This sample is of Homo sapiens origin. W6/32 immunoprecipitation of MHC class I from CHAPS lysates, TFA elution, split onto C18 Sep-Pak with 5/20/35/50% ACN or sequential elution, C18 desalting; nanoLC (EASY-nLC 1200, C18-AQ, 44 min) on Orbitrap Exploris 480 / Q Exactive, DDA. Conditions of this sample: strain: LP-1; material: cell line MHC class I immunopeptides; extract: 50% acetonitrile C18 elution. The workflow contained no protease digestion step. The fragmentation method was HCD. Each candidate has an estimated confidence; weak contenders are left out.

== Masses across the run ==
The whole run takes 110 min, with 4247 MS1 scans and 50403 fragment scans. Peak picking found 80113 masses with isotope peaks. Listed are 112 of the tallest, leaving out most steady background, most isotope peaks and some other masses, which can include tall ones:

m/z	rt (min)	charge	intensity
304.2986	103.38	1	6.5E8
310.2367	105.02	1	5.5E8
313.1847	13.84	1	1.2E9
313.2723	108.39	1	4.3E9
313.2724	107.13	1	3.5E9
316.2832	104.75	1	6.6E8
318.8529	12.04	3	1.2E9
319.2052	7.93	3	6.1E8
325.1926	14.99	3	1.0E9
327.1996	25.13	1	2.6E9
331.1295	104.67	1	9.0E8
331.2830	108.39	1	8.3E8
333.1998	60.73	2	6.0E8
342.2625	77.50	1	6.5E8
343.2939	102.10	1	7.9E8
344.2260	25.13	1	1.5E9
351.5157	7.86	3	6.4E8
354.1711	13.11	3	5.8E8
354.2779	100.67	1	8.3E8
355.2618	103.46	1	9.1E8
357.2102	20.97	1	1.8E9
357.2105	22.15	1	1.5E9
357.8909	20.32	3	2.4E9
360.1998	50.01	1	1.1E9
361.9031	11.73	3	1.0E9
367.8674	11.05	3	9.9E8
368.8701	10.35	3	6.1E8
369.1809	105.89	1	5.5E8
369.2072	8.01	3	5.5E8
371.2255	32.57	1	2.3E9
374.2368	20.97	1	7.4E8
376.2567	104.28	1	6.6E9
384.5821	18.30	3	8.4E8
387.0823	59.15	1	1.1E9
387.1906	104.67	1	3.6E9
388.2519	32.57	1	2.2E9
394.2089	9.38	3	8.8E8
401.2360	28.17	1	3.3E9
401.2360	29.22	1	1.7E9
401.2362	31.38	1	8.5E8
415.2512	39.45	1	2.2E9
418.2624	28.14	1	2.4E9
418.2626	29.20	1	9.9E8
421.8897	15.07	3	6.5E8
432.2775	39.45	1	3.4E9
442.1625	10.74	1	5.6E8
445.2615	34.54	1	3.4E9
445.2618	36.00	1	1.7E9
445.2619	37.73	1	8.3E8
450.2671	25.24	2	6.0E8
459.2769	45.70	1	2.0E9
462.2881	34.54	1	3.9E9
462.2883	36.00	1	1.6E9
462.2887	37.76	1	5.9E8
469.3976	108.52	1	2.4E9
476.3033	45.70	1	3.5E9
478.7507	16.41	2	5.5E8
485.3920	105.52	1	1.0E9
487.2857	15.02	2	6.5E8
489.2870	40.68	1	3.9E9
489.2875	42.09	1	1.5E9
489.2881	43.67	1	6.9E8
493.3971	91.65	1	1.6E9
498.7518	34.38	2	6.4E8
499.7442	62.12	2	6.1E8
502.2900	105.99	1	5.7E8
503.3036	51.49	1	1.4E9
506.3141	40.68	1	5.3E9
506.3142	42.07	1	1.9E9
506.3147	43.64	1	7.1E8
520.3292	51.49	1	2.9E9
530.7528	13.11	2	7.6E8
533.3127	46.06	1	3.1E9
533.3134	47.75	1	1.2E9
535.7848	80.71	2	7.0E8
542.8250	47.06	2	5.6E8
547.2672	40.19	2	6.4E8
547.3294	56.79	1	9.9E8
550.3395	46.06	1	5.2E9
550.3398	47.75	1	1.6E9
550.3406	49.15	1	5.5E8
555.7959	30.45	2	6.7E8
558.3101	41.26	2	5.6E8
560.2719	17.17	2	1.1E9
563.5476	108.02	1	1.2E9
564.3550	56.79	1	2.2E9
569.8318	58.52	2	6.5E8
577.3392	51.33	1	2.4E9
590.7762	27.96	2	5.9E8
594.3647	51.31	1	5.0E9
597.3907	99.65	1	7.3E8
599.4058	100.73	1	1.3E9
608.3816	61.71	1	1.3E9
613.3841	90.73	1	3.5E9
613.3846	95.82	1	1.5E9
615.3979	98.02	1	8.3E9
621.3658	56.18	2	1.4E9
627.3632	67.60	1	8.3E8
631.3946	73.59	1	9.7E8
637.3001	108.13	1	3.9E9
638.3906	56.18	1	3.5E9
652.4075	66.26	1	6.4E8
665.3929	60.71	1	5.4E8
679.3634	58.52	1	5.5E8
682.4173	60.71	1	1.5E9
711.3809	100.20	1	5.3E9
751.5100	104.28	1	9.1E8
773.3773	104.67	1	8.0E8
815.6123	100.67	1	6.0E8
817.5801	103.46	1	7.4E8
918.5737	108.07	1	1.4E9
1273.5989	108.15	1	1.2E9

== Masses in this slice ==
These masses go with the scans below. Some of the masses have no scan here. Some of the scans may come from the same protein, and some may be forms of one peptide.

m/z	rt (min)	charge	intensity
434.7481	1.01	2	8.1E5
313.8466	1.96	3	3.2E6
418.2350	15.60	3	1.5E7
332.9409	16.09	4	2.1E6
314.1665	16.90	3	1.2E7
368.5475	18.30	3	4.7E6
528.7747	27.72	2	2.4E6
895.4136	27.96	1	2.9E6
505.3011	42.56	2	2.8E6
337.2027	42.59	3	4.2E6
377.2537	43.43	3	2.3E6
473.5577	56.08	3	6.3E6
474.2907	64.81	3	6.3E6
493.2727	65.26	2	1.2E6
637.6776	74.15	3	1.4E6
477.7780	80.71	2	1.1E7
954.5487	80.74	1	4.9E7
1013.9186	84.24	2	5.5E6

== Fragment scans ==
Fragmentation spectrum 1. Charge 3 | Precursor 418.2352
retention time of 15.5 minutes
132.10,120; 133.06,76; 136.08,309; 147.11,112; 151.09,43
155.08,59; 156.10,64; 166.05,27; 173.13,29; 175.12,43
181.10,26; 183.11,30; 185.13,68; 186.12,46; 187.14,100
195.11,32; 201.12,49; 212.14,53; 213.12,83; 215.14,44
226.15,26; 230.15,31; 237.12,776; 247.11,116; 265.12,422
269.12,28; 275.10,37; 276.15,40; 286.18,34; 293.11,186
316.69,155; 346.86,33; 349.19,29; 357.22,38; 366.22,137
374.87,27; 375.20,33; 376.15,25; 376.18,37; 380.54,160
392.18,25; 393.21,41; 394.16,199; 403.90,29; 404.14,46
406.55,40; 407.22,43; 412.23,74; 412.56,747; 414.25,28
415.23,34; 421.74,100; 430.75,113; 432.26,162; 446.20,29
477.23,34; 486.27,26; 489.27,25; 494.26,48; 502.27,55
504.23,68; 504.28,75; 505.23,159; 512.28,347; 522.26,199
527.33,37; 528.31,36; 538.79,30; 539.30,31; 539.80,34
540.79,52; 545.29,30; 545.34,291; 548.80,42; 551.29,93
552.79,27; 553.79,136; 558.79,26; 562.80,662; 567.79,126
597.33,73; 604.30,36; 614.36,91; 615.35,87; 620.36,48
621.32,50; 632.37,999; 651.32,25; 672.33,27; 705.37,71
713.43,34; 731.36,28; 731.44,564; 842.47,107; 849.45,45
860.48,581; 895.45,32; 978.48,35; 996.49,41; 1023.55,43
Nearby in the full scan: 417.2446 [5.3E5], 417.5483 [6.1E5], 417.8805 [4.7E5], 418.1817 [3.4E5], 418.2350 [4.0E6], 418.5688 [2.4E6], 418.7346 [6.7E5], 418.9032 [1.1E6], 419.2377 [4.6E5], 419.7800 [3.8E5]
Ranking:
* KTYEVSLREK (0.99)
From: DNA damage-binding protein 1 (DDB1, Q16531)
Fragment assignments: 147.11: y1; 276.15: y2; 432.26: y3; 545.34: y4; 632.37: y5; 316.69: y5++; 731.44: y6; 366.22: y6++; 860.48: y7; 430.75: y7++; 1023.55: y8; 512.28: y8++; 562.80: y9++; 230.15: b2; 393.21: b3; 522.26: b4; 621.32: b5; 489.27: b8++; 553.79: b9++; 414.25: y3-H2O; 415.23: y3-NH3; 527.33: y4-H2O; 528.31: y4-NH3; 614.36: y5-H2O; 615.35: y5-NH3; 713.43: y6-H2O; 357.22: y6-H2O++; 842.47: y7-H2O; 421.74: y7-H2O++; 212.14: b2-H2O; 213.12: b2-NH3; 375.20: b3-H2O; 376.18: b3-NH3; 505.23: b4-NH3; 604.30: b5-NH3; 545.29: b9-NH3++; 494.26: a4; 412.23: p-H2O+++; 412.56: p-NH3+++; 173.13: internal SL-CO; 183.11: internal SL-H2O; 201.12: internal SL; 237.12: internal TY-CO; 247.11: internal TY-H2O; 265.12: internal TY; 275.10: internal YE-H2O; 293.11: internal YE; 376.15: internal TYE-H2O; 392.18: internal YEV; 394.16: internal TYE; 486.27: internal SLRE; 136.08: Y immonium

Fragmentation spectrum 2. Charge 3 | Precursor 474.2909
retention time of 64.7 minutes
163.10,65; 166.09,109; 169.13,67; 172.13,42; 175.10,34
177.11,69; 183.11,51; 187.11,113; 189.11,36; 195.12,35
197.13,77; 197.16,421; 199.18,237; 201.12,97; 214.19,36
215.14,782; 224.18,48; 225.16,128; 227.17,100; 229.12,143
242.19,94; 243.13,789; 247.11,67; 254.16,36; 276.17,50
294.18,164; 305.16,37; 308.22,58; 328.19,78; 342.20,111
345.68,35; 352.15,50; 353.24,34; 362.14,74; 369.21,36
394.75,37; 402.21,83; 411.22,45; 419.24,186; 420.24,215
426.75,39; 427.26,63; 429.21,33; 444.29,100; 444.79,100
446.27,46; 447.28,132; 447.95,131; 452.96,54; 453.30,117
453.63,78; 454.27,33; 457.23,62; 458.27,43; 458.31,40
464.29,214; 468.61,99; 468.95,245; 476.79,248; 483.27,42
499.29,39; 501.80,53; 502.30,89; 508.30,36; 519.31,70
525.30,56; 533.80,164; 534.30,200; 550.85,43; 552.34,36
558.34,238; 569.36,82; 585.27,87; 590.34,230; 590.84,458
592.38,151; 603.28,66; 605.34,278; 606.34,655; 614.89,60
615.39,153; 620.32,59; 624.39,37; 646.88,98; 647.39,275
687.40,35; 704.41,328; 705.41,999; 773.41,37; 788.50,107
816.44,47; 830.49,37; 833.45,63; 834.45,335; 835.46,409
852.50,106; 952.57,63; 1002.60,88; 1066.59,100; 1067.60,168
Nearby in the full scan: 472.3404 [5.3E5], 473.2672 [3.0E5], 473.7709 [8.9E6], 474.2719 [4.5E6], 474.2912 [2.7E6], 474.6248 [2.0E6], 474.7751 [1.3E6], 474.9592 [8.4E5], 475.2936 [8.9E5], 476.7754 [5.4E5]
Ranking:
* KILDVM[+15.9949]LKGLFK (0.90)
From: Coiled-coil domain-containing protein 134 (CCDC134, Q9H6E4)
Fragment assignments: 294.18: y2; 464.29: y4; 592.38: y5; 353.24: y6++; 852.50: y7; 426.75: y7++; 1066.59: y9; 533.80: y9++; 590.34: y10++; 646.88: y11++; 242.19: b2; 569.36: b5; 276.17: y2-H2O; 446.27: y4-H2O; 788.50: y7-CH4SO; 394.75: y7-CH4SO++; 1002.60: y9-CH4SO; 501.80: y9-CH4SO++; 558.34: y10-CH4SO++; 614.89: y11-CH4SO++; 224.18: b2-H2O; 225.16: b2-NH3; 169.13: b3-H2O++; 552.34: b5-NH3; 499.29: b9-NH3++; 214.19: a2; 452.96: p-CH4SO+++; 468.61: p-NH3+++; 534.30: y9++ M+1

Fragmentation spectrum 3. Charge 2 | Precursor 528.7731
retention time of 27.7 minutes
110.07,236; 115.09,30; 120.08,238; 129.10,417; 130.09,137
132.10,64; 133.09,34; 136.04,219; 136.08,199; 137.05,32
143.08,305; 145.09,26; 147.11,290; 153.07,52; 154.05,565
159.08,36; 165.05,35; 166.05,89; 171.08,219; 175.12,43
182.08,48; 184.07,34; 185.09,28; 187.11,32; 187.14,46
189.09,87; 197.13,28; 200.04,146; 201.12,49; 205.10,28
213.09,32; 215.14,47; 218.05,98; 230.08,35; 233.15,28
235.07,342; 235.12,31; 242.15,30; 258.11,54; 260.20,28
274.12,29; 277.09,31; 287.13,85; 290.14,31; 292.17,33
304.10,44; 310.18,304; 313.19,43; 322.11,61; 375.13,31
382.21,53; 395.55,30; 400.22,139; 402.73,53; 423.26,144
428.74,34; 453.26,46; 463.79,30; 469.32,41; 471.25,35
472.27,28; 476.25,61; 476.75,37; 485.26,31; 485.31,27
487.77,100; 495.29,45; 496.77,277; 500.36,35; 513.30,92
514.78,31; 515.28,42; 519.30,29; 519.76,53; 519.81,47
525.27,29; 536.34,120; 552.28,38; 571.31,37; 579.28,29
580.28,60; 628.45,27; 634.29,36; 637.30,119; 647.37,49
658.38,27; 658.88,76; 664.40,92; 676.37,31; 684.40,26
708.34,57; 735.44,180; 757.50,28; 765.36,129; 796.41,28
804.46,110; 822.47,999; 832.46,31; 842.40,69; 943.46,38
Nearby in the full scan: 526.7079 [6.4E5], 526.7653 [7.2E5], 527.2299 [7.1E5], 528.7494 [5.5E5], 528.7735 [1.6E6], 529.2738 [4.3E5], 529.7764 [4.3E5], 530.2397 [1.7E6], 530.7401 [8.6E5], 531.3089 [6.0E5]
Ranking:
* SM[+15.9949]SAQLLYK (0.99)
From: Rabankyrin-5 (ANKFY1, Q9P2R3)
Fragment assignments: 147.11: y1; 310.18: y2; 423.26: y3; 536.34: y4; 664.40: y5; 735.44: y6; 822.47: y7; 485.26: y8++; 235.07: b2; 322.11: b3; 129.10: y1-H2O; 130.09: y1-NH3; 292.17: y2-H2O; 647.37: y5-NH3; 804.46: y7-H2O; 402.73: y7-H2O++; 453.26: y8-CH4SO++; 476.25: y8-H2O++; 476.75: y8-NH3++; 171.08: b2-CH4SO; 258.11: b3-CH4SO; 304.10: b3-H2O; 375.13: b4-H2O; 496.77: p-CH4SO++; 287.13: internal SAQ; 313.19: internal AQL; 400.22: internal SAQL; 136.08: Y immonium

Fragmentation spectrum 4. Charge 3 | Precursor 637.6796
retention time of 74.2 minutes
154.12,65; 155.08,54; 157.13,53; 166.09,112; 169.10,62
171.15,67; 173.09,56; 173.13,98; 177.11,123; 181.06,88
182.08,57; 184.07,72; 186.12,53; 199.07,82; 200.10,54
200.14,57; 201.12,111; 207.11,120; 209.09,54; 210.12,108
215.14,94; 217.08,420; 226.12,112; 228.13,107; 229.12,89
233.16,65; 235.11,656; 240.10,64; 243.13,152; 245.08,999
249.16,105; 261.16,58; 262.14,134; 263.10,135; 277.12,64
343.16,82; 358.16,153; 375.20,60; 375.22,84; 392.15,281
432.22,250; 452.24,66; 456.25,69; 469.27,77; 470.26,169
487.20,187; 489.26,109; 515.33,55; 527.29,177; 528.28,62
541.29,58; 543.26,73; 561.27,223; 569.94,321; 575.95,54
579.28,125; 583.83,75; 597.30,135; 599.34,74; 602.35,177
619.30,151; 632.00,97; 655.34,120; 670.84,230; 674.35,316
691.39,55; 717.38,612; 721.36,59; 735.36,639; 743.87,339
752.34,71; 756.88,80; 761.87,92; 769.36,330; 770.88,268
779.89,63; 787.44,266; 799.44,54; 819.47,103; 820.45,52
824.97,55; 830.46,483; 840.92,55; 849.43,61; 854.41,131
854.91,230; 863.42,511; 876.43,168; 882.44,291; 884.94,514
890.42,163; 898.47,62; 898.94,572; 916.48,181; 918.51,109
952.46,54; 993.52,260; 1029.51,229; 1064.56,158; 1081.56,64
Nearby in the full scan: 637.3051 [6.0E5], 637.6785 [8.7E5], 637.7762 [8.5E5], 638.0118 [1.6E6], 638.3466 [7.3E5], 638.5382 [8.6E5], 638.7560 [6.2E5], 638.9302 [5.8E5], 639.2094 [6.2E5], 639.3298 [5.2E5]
Ranking:
* DFNKKLTAYLDLNLDK (0.99)
From: Integral membrane protein 2B (ITM2B, Q9Y287)
Fragment assignments: 262.14: y2; 375.22: y3; 489.26: y4; 602.35: y5; 717.38: y6; 830.46: y7; 993.52: y8; 1064.56: y9; 824.97: y14++; 599.34: y15+++; 263.10: b2; 918.51: b8; 1081.56: b9; 541.29: b9++; 655.34: b11++; 235.11: a2; 632.00: p-NH3+++; 343.16: internal DLN; 456.25: internal LDLN

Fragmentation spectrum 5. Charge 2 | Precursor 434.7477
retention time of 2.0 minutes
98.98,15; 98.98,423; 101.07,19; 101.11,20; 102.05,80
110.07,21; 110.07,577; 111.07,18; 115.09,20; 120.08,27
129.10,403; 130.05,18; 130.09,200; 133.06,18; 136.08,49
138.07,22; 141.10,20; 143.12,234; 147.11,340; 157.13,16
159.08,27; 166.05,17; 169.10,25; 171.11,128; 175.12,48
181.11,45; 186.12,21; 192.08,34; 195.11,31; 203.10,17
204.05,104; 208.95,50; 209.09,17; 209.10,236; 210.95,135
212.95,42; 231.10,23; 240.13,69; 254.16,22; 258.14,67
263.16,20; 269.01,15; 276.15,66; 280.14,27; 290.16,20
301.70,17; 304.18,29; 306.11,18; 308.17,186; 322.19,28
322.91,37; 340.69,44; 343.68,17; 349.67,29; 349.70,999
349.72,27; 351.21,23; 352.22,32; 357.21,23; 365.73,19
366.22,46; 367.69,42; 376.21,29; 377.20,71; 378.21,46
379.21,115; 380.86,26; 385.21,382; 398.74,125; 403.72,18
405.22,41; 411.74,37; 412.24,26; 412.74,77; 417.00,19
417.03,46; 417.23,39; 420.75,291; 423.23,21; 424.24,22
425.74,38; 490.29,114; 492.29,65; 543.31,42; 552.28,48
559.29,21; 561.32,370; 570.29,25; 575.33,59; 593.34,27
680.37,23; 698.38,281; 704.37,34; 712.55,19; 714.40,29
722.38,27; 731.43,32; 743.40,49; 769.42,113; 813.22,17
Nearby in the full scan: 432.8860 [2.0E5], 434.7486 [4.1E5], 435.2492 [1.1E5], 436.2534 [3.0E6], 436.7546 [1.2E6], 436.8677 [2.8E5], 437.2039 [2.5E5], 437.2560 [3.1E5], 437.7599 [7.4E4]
Ranking:
* VAHALTEK (0.99)
From: T-complex protein 1 subunit gamma (CCT3, P49368)
Fragment assignments: 147.11: y1; 276.15: y2; 377.20: y3; 490.29: y4; 561.32: y5; 698.38: y6; 349.70: y6++; 769.42: y7; 385.21: y7++; 171.11: b2; 308.17: b3; 379.21: b4; 492.29: b5; 593.34: b6; 722.38: b7; 129.10: y1-H2O; 130.09: y1-NH3; 258.14: y2-H2O; 543.31: y5-H2O; 680.37: y6-H2O; 340.69: y6-H2O++; 376.21: y7-H2O++; 290.16: b3-H2O; 575.33: b6-H2O; 704.37: b7-H2O; 143.12: a2; 351.21: a4; 425.74: p-H2O++; 181.11: internal AH-CO; 203.10: internal TE-CO; 209.10: internal AH; 231.10: internal TE; 280.14: internal AHA; 322.19: internal HAL; 423.23: internal HALT; 101.11: K immonium; 102.05: E immonium; 110.07: H immonium

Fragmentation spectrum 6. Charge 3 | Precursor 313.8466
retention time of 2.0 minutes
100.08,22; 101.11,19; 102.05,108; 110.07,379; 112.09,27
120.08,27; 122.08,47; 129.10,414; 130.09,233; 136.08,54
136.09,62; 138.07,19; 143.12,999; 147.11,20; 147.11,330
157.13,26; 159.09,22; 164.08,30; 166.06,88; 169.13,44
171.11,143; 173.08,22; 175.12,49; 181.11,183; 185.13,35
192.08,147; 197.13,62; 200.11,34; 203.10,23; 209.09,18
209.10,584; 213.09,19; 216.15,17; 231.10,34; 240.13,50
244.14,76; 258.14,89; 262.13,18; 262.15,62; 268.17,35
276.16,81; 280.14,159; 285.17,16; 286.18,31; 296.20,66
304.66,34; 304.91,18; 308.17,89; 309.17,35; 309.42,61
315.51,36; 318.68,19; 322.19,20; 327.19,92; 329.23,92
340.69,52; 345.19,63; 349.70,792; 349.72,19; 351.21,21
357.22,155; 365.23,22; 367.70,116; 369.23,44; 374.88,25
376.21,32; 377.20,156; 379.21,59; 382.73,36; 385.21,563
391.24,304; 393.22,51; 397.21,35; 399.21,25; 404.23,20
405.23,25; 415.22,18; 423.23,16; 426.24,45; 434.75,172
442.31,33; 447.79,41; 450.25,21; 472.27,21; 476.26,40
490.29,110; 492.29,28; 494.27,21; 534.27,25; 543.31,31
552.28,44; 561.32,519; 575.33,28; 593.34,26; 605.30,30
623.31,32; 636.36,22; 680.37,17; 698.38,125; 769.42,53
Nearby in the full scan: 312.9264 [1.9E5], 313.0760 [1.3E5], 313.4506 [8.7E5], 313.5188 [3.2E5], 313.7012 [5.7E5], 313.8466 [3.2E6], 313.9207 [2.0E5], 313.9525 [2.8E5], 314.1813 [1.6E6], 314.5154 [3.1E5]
Compared with scan 5, the neutral mass is about 71.04 Da heavier. Shared peaks include scan 5's y2, y3, y4, y5, y6, y6++, y7 and y7++. Moved by the same mass: scan 5's b3 to 379.21 (b4 here), b4 to 450.25 (b5 here).
Ranking:
* AVAHALTEK (0.99)
From: T-complex protein 1 subunit gamma (CCT3, P49368)
Fragment assignments: 147.11: y1; 276.16: y2; 377.20: y3; 490.29: y4; 561.32: y5; 698.38: y6; 349.70: y6++; 769.42: y7; 385.21: y7++; 434.75: y8++; 171.11: b2; 379.21: b4; 450.25: b5; 129.10: y1-H2O; 130.09: y1-NH3; 258.14: y2-H2O; 472.27: y4-H2O; 543.31: y5-H2O; 680.37: y6-H2O; 340.69: y6-H2O++; 376.21: y7-H2O++; 426.24: y8-NH3++; 143.12: a2; 351.21: a4; 308.17: p-NH3+++; 157.13: internal AL-CO; 181.11: internal AH-CO; 185.13: internal AL; 203.10: internal TE-CO; 209.10: internal AH; 213.09: internal TE-H2O; 231.10: internal TE; 280.14: internal AHA; 286.18: internal ALT; 322.19: internal HAL; 393.22: internal AHAL; 415.22: internal ALTE; 423.23: internal HALT; 101.11: K immonium; 102.05: E immonium; 110.07: H immonium

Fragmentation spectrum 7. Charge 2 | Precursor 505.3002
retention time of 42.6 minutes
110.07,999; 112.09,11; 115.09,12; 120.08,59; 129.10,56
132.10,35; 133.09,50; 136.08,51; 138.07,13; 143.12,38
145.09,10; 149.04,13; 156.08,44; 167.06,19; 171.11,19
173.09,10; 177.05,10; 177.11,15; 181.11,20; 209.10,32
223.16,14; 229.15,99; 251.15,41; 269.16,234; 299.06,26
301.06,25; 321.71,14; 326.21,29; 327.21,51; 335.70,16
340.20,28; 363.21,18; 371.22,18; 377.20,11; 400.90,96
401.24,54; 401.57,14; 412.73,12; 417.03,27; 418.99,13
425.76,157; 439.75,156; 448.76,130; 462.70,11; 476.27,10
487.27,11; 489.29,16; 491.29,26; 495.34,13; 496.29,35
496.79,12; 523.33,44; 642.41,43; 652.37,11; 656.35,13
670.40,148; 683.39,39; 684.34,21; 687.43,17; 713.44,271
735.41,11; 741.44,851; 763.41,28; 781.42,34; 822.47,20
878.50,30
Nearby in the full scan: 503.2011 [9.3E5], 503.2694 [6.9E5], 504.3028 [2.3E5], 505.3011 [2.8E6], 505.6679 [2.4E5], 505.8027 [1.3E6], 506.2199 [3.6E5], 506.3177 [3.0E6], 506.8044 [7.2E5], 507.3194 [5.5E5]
Ranking:
* AVRPVFAHL (0.99)
From: Protein EFR3 homolog A (EFR3A, Q14156)
Fragment assignments: 132.10: y1; 269.16: y2; 340.20: y3; 487.27: y4; 683.39: y6; 171.11: b2; 327.21: b3; 523.33: b5; 670.40: b6; 335.70: b6++; 741.44: b7; 371.22: b7++; 878.50: b8; 439.75: b8++; 251.15: y2-H2O; 822.47: y7-NH3; 143.12: a2; 495.34: a5; 642.41: a6; 713.44: a7; 496.29: p-H2O++; 496.79: p-NH3++; 181.11: internal AH-CO; 209.10: internal AH; 110.07: H immonium; 112.09: R-NH3 immonium; 120.08: F immonium

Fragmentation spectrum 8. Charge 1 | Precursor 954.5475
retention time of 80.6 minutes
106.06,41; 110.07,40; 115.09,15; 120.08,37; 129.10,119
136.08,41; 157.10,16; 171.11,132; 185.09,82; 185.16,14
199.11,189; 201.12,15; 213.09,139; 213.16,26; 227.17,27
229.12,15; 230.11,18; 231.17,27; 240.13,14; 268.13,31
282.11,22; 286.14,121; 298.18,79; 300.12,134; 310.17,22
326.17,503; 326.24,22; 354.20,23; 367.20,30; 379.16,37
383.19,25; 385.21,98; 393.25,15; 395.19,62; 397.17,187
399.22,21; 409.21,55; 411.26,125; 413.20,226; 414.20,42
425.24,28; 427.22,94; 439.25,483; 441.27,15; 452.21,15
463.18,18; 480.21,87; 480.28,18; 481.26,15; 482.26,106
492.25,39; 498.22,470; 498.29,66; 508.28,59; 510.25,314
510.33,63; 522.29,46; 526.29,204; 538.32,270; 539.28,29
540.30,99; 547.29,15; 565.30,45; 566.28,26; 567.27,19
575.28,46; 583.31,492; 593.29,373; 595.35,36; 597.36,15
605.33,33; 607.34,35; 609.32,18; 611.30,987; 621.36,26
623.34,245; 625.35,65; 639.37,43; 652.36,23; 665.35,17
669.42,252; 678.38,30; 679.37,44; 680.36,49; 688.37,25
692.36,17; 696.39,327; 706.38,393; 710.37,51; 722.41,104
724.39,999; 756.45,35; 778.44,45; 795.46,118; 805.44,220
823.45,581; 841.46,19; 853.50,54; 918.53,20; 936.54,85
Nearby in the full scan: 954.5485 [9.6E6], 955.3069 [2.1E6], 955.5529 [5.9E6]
Ranking:
* TPSPDIIVL (0.99)
From: Transcriptional repressor p66-beta (GATAD2B, Q8WXI9)
Fragment assignments: 231.17: y2; 669.42: y6; 756.45: y7; 853.50: y8; 199.11: b2; 286.14: b3; 383.19: b4; 498.22: b5; 611.30: b6; 724.39: b7; 823.45: b8; 213.16: y2-H2O; 326.24: y3-H2O; 480.21: b5-H2O; 593.29: b6-H2O; 706.38: b7-H2O; 805.44: b8-H2O; 171.11: a2; 583.31: a6; 696.39: a7; 795.46: a8; 936.54: p-H2O; 157.10: internal PS-CO; 185.09: internal PS; 201.12: internal DI-CO; 213.09: internal PD; 227.17: internal II; 229.12: internal DI; 282.11: internal SPD-H2O; 300.12: internal SPD; 326.17: internal PDI; 397.17: internal PSPD; 413.20: internal SPDI; 439.25: internal PDII; 441.27: internal DIIV; 510.25: internal PSPDI; 538.32: internal PDIIV; 623.34: internal PSPDII

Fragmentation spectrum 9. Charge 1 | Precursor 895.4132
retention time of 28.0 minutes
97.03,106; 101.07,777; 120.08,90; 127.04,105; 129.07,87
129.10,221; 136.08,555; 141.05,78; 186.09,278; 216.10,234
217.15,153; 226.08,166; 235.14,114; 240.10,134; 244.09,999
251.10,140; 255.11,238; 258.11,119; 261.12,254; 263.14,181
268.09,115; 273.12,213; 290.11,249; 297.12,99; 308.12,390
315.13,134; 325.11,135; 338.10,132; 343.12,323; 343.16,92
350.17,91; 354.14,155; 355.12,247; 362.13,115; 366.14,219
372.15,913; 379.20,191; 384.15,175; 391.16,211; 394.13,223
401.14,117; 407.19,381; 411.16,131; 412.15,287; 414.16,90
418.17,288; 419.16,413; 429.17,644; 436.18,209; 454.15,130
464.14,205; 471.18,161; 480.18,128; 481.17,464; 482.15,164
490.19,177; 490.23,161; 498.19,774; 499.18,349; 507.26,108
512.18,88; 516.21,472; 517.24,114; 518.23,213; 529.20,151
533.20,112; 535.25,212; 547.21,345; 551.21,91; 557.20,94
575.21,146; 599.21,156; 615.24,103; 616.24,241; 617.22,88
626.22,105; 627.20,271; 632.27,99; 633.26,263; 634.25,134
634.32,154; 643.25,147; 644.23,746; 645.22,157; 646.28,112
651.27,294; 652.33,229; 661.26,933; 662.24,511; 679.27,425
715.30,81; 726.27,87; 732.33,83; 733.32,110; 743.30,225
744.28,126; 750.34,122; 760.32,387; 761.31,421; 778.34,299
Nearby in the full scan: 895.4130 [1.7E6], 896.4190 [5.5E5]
Ranking:
* NEQGSYVV (0.99)
From: DNA damage-binding protein 1 (DDB1, Q16531)
Fragment assignments: 217.15: y2; 652.33: y6; 244.09: b2; 372.15: b3; 429.17: b4; 516.21: b5; 679.27: b6; 778.34: b7; 634.32: y6-H2O; 411.16: b4-H2O; 412.15: b4-NH3; 498.19: b5-H2O; 499.18: b5-NH3; 661.26: b6-H2O; 662.24: b6-NH3; 760.32: b7-H2O; 761.31: b7-NH3; 216.10: a2; 651.27: a6; 750.34: a7; 255.11: internal QGS-H2O; 273.12: internal QGS; 290.11: internal GSY-H2O; 297.12: internal EQG-H2O; 308.12: internal GSY; 315.13: internal EQG; 350.17: internal SYV; 407.19: internal GSYV; 436.18: internal QGSY; 101.07: Q immonium; 136.08: Y immonium

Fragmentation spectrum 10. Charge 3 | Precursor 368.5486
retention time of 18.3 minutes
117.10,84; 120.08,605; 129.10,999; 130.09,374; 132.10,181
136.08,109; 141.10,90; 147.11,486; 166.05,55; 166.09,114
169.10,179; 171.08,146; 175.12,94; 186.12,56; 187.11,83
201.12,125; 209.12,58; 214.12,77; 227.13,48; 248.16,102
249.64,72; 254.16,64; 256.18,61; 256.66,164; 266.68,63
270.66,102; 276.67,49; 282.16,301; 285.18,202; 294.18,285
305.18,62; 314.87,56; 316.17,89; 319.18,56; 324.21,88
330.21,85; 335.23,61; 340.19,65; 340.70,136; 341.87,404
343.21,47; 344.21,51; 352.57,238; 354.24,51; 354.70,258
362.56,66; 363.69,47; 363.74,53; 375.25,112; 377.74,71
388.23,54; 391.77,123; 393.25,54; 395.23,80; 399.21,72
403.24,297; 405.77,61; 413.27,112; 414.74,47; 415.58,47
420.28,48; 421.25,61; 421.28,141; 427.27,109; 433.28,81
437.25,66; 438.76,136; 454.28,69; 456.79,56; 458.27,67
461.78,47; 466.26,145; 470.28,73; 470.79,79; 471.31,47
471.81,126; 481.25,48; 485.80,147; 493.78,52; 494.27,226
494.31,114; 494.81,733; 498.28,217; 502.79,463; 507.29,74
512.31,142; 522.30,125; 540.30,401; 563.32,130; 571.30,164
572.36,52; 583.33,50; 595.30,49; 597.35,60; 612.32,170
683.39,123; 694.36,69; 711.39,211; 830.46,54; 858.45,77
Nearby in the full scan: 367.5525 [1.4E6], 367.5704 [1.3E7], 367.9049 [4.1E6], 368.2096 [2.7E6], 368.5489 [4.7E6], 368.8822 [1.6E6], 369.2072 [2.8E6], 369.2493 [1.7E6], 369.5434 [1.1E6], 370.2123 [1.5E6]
Ranking:
* VQRNVNVFK (0.99)
From: L-lactate dehydrogenase B chain (LDHB, P07195)
Fragment assignments: 147.11: y1; 294.18: y2; 393.25: y3; 507.29: y4; 438.76: y7++; 502.79: y8++; 498.28: b4; 249.64: b4++; 597.35: b5; 711.39: b6; 129.10: y1-H2O; 130.09: y1-NH3; 494.27: y8-NH3++; 481.25: b4-NH3; 694.36: b6-NH3; 470.28: a4; 683.39: a6; 120.08: F immonium

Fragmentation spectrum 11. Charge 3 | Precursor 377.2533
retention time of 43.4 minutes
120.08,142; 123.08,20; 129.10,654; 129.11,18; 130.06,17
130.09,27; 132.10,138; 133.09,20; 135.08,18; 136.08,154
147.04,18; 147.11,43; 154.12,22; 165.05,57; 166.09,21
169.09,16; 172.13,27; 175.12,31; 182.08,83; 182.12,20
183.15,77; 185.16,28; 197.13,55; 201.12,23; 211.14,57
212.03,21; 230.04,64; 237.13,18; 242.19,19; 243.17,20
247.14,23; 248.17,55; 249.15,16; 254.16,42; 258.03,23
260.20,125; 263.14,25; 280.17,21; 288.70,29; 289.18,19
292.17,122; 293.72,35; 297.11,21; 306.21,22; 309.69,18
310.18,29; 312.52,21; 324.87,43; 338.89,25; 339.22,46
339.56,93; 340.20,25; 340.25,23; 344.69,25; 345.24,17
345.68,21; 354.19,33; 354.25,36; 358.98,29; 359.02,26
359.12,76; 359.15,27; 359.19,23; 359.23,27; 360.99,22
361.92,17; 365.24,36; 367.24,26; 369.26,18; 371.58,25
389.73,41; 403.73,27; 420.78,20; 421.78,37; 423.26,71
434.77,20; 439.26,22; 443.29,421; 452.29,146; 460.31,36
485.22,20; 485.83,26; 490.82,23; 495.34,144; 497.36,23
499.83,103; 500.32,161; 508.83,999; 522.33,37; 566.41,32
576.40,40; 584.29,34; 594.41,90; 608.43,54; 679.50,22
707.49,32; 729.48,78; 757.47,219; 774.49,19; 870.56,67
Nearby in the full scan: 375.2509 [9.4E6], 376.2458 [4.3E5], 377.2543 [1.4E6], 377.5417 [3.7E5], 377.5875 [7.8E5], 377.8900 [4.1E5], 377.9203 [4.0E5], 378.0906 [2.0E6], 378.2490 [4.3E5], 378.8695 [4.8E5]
Ranking:
* LPRLKVYKL (0.98)
From: Selenocysteine-specific elongation factor (EEFSEC, P57772)
Fragment assignments: 132.10: y1; 260.20: y2; 423.26: y3; 522.33: y4; 460.31: y7++; 508.83: y8++; 339.56: y8+++; 211.14: b2; 367.24: b3; 608.43: b5; 707.49: b6; 354.25: b6++; 870.56: b7; 499.83: b8++; 242.19: y2-H2O; 243.17: y2-NH3; 500.32: y8-NH3++; 175.12: b3-H2O++; 345.24: b6-H2O++; 490.82: b8-H2O++; 183.15: a2; 679.50: a6; 371.58: p-NH3+++; 495.34: internal PRLK; 497.36: internal RLKV; 594.41: internal PRLKV; 757.47: internal PRLKVY; 136.08: Y immonium

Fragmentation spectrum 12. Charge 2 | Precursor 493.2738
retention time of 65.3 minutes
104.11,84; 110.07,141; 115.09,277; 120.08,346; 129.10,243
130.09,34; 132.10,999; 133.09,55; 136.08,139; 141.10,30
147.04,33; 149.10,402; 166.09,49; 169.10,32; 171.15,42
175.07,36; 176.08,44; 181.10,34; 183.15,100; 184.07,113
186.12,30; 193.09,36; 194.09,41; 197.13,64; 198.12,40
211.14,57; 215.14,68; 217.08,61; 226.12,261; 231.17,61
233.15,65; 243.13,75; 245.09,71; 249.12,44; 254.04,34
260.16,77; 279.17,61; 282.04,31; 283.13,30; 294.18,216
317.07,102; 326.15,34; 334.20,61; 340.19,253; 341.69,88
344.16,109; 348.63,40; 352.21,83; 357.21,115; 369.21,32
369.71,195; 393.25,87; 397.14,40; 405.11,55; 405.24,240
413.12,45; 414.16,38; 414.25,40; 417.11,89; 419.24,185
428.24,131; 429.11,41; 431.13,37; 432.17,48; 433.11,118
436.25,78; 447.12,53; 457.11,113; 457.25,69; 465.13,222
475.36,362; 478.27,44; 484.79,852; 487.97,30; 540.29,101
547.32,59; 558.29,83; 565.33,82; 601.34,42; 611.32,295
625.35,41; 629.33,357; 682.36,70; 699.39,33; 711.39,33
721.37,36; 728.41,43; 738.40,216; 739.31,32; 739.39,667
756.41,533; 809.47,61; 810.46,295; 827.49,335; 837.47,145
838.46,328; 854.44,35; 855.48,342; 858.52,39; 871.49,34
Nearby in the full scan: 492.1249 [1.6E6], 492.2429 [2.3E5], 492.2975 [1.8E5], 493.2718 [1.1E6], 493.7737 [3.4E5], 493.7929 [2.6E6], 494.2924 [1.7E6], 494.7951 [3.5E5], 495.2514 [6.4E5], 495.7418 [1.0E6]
Ranking:
* M[+15.9949]PVLTAPQL (0.99)
From: Nuclear pore complex protein Nup133 (NUP133, Q8WUM0)
Fragment assignments: 132.10: y1; 260.16: y2; 357.21: y3; 428.24: y4; 245.09: b2; 344.16: b3; 457.25: b4; 558.29: b5; 629.33: b6; 854.44: b8; 243.13: y2-NH3; 340.19: y3-NH3; 625.35: y6-NH3; 181.10: b2-CH4SO; 326.15: b3-H2O; 393.25: b4-CH4SO; 540.29: b5-H2O; 565.33: b6-CH4SO; 611.32: b6-H2O; 601.34: a6

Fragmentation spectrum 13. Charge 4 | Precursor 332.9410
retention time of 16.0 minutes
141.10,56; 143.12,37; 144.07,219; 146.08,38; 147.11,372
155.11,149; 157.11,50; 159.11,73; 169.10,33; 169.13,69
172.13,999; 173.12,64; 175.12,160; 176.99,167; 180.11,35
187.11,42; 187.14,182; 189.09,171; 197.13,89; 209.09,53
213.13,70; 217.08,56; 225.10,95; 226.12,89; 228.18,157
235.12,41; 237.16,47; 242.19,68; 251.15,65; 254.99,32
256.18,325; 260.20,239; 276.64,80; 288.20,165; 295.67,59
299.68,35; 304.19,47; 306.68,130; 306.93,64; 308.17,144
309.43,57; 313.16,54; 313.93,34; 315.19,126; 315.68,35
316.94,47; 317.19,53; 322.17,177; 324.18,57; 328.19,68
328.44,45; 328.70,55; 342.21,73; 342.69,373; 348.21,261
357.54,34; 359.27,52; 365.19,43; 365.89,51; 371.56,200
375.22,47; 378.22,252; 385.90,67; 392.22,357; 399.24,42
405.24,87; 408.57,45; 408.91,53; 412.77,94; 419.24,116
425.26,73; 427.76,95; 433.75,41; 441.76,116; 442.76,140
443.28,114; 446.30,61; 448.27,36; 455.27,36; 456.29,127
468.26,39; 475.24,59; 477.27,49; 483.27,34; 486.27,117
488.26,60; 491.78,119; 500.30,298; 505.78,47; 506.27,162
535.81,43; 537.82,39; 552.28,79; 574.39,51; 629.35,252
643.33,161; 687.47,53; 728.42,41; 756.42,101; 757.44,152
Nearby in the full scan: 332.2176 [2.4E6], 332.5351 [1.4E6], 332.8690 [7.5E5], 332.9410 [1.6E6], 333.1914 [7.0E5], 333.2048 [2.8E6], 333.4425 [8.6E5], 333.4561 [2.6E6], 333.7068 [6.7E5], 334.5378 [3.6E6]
Ranking:
* DTINKKGFHIR (0.99)
From: Tolloid-like protein 1 (TLL1, O43897)
Fragment assignments: 175.12: y1; 288.20: y2; 425.26: y3; 213.13: y3++; 629.35: y5; 757.44: y6; 443.28: y7++; 500.30: y8++; 371.56: y9+++; 405.24: y10+++; 304.19: y10++++; 217.08: b2; 157.11: y1-H2O; 491.78: y8-NH3++; 189.09: a2; 328.44: p-H2O++++
Another precursor seems to contribute: RVYSHLKSVLK, 4+, precursor 333.20. Ions: 147.11: y1; 256.18: b2; 260.20: y2; 359.27: y3; 419.24: b3; 446.30: y4; 506.27: b4; 574.39: y5; 643.33: b5; 687.47: y6; 756.42: b6

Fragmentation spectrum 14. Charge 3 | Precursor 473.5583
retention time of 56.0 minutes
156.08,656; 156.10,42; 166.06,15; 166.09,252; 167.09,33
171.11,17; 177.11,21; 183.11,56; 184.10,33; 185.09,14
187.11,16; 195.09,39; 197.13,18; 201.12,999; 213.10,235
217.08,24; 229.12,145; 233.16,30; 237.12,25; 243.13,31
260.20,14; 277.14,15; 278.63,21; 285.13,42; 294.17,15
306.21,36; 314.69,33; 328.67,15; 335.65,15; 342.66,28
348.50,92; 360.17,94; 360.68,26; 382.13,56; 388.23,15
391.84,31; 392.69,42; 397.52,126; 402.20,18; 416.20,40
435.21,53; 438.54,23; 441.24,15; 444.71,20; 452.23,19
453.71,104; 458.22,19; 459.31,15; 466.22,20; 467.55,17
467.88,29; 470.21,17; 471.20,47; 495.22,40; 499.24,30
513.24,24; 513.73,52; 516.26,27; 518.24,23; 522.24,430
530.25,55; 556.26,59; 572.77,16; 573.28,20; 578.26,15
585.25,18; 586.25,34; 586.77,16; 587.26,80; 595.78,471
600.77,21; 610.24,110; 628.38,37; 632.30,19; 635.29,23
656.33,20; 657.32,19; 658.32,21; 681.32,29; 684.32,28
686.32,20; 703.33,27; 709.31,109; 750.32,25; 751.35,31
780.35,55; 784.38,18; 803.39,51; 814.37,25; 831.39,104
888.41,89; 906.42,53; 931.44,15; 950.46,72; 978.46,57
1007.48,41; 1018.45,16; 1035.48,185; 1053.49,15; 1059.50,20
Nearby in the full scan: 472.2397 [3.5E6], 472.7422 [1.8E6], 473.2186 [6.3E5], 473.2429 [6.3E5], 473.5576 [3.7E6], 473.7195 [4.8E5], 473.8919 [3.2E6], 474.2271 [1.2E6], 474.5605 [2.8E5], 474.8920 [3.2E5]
Ranking:
* DLFHRDFQFGH (0.99)
From: Protein disulfide-isomerase TMX3 (TMX3, Q96JJ7)
Fragment assignments: 156.08: y1; 213.10: y2; 360.17: y3; 635.29: y5; 750.32: y6; 906.42: y7; 453.71: y7++; 522.24: y8++; 348.50: y8+++; 595.78: y9++; 397.52: y9+++; 435.21: y10+++; 229.12: b2; 513.24: b4; 784.38: b6; 392.69: b6++; 931.44: b7; 466.22: b7++; 1059.50: b8; 530.25: b8++; 632.30: b10++; 195.09: y2-H2O; 470.21: y4-H2O; 471.20: y4-NH3; 888.41: y7-H2O; 444.71: y7-H2O++; 513.73: y8-NH3++; 586.77: y9-H2O++; 587.26: y9-NH3++; 201.12: a2; 467.55: p-H2O+++; 467.88: p-NH3+++; 285.13: internal FH; 294.17: internal HR; 441.24: internal FHR; 556.26: internal FHRD

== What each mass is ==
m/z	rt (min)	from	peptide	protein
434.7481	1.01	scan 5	VAHALTEK	CCT3
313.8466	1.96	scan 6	AVAHALTEK	CCT3
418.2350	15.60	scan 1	KTYEVSLREK	DDB1
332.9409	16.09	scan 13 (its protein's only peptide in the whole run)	DTINKKGFHIR	TLL1 (rests on one peptide)
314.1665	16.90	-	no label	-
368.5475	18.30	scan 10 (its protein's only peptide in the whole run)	VQRNVNVFK	LDHB (rests on one peptide)
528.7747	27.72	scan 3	SM[+15.9949]SAQLLYK	ANKFY1
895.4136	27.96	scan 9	NEQGSYVV	DDB1
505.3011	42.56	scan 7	AVRPVFAHL	EFR3A
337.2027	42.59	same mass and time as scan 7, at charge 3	AVRPVFAHL	EFR3A
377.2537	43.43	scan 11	LPRLKVYKL	EEFSEC
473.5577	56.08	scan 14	DLFHRDFQFGH	TMX3
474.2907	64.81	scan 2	KILDVM[+15.9949]LKGLFK	CCDC134
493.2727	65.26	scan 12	M[+15.9949]PVLTAPQL	NUP133
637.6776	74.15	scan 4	DFNKKLTAYLDLNLDK	ITM2B
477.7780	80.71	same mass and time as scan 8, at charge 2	TPSPDIIVL	GATAD2B
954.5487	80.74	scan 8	TPSPDIIVL	GATAD2B
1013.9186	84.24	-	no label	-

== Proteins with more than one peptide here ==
- Scans 1 and 9: 2 peptides of DNA damage-binding protein 1 (DDB1, Q16531). These scans cover residues 191-200 and 341-348 of its 1140 residues.
- Scans 5 and 6: 2 peptides of T-complex protein 1 subunit gamma (CCT3, P49368). These scans cover residues 417-425 of its 545 residues.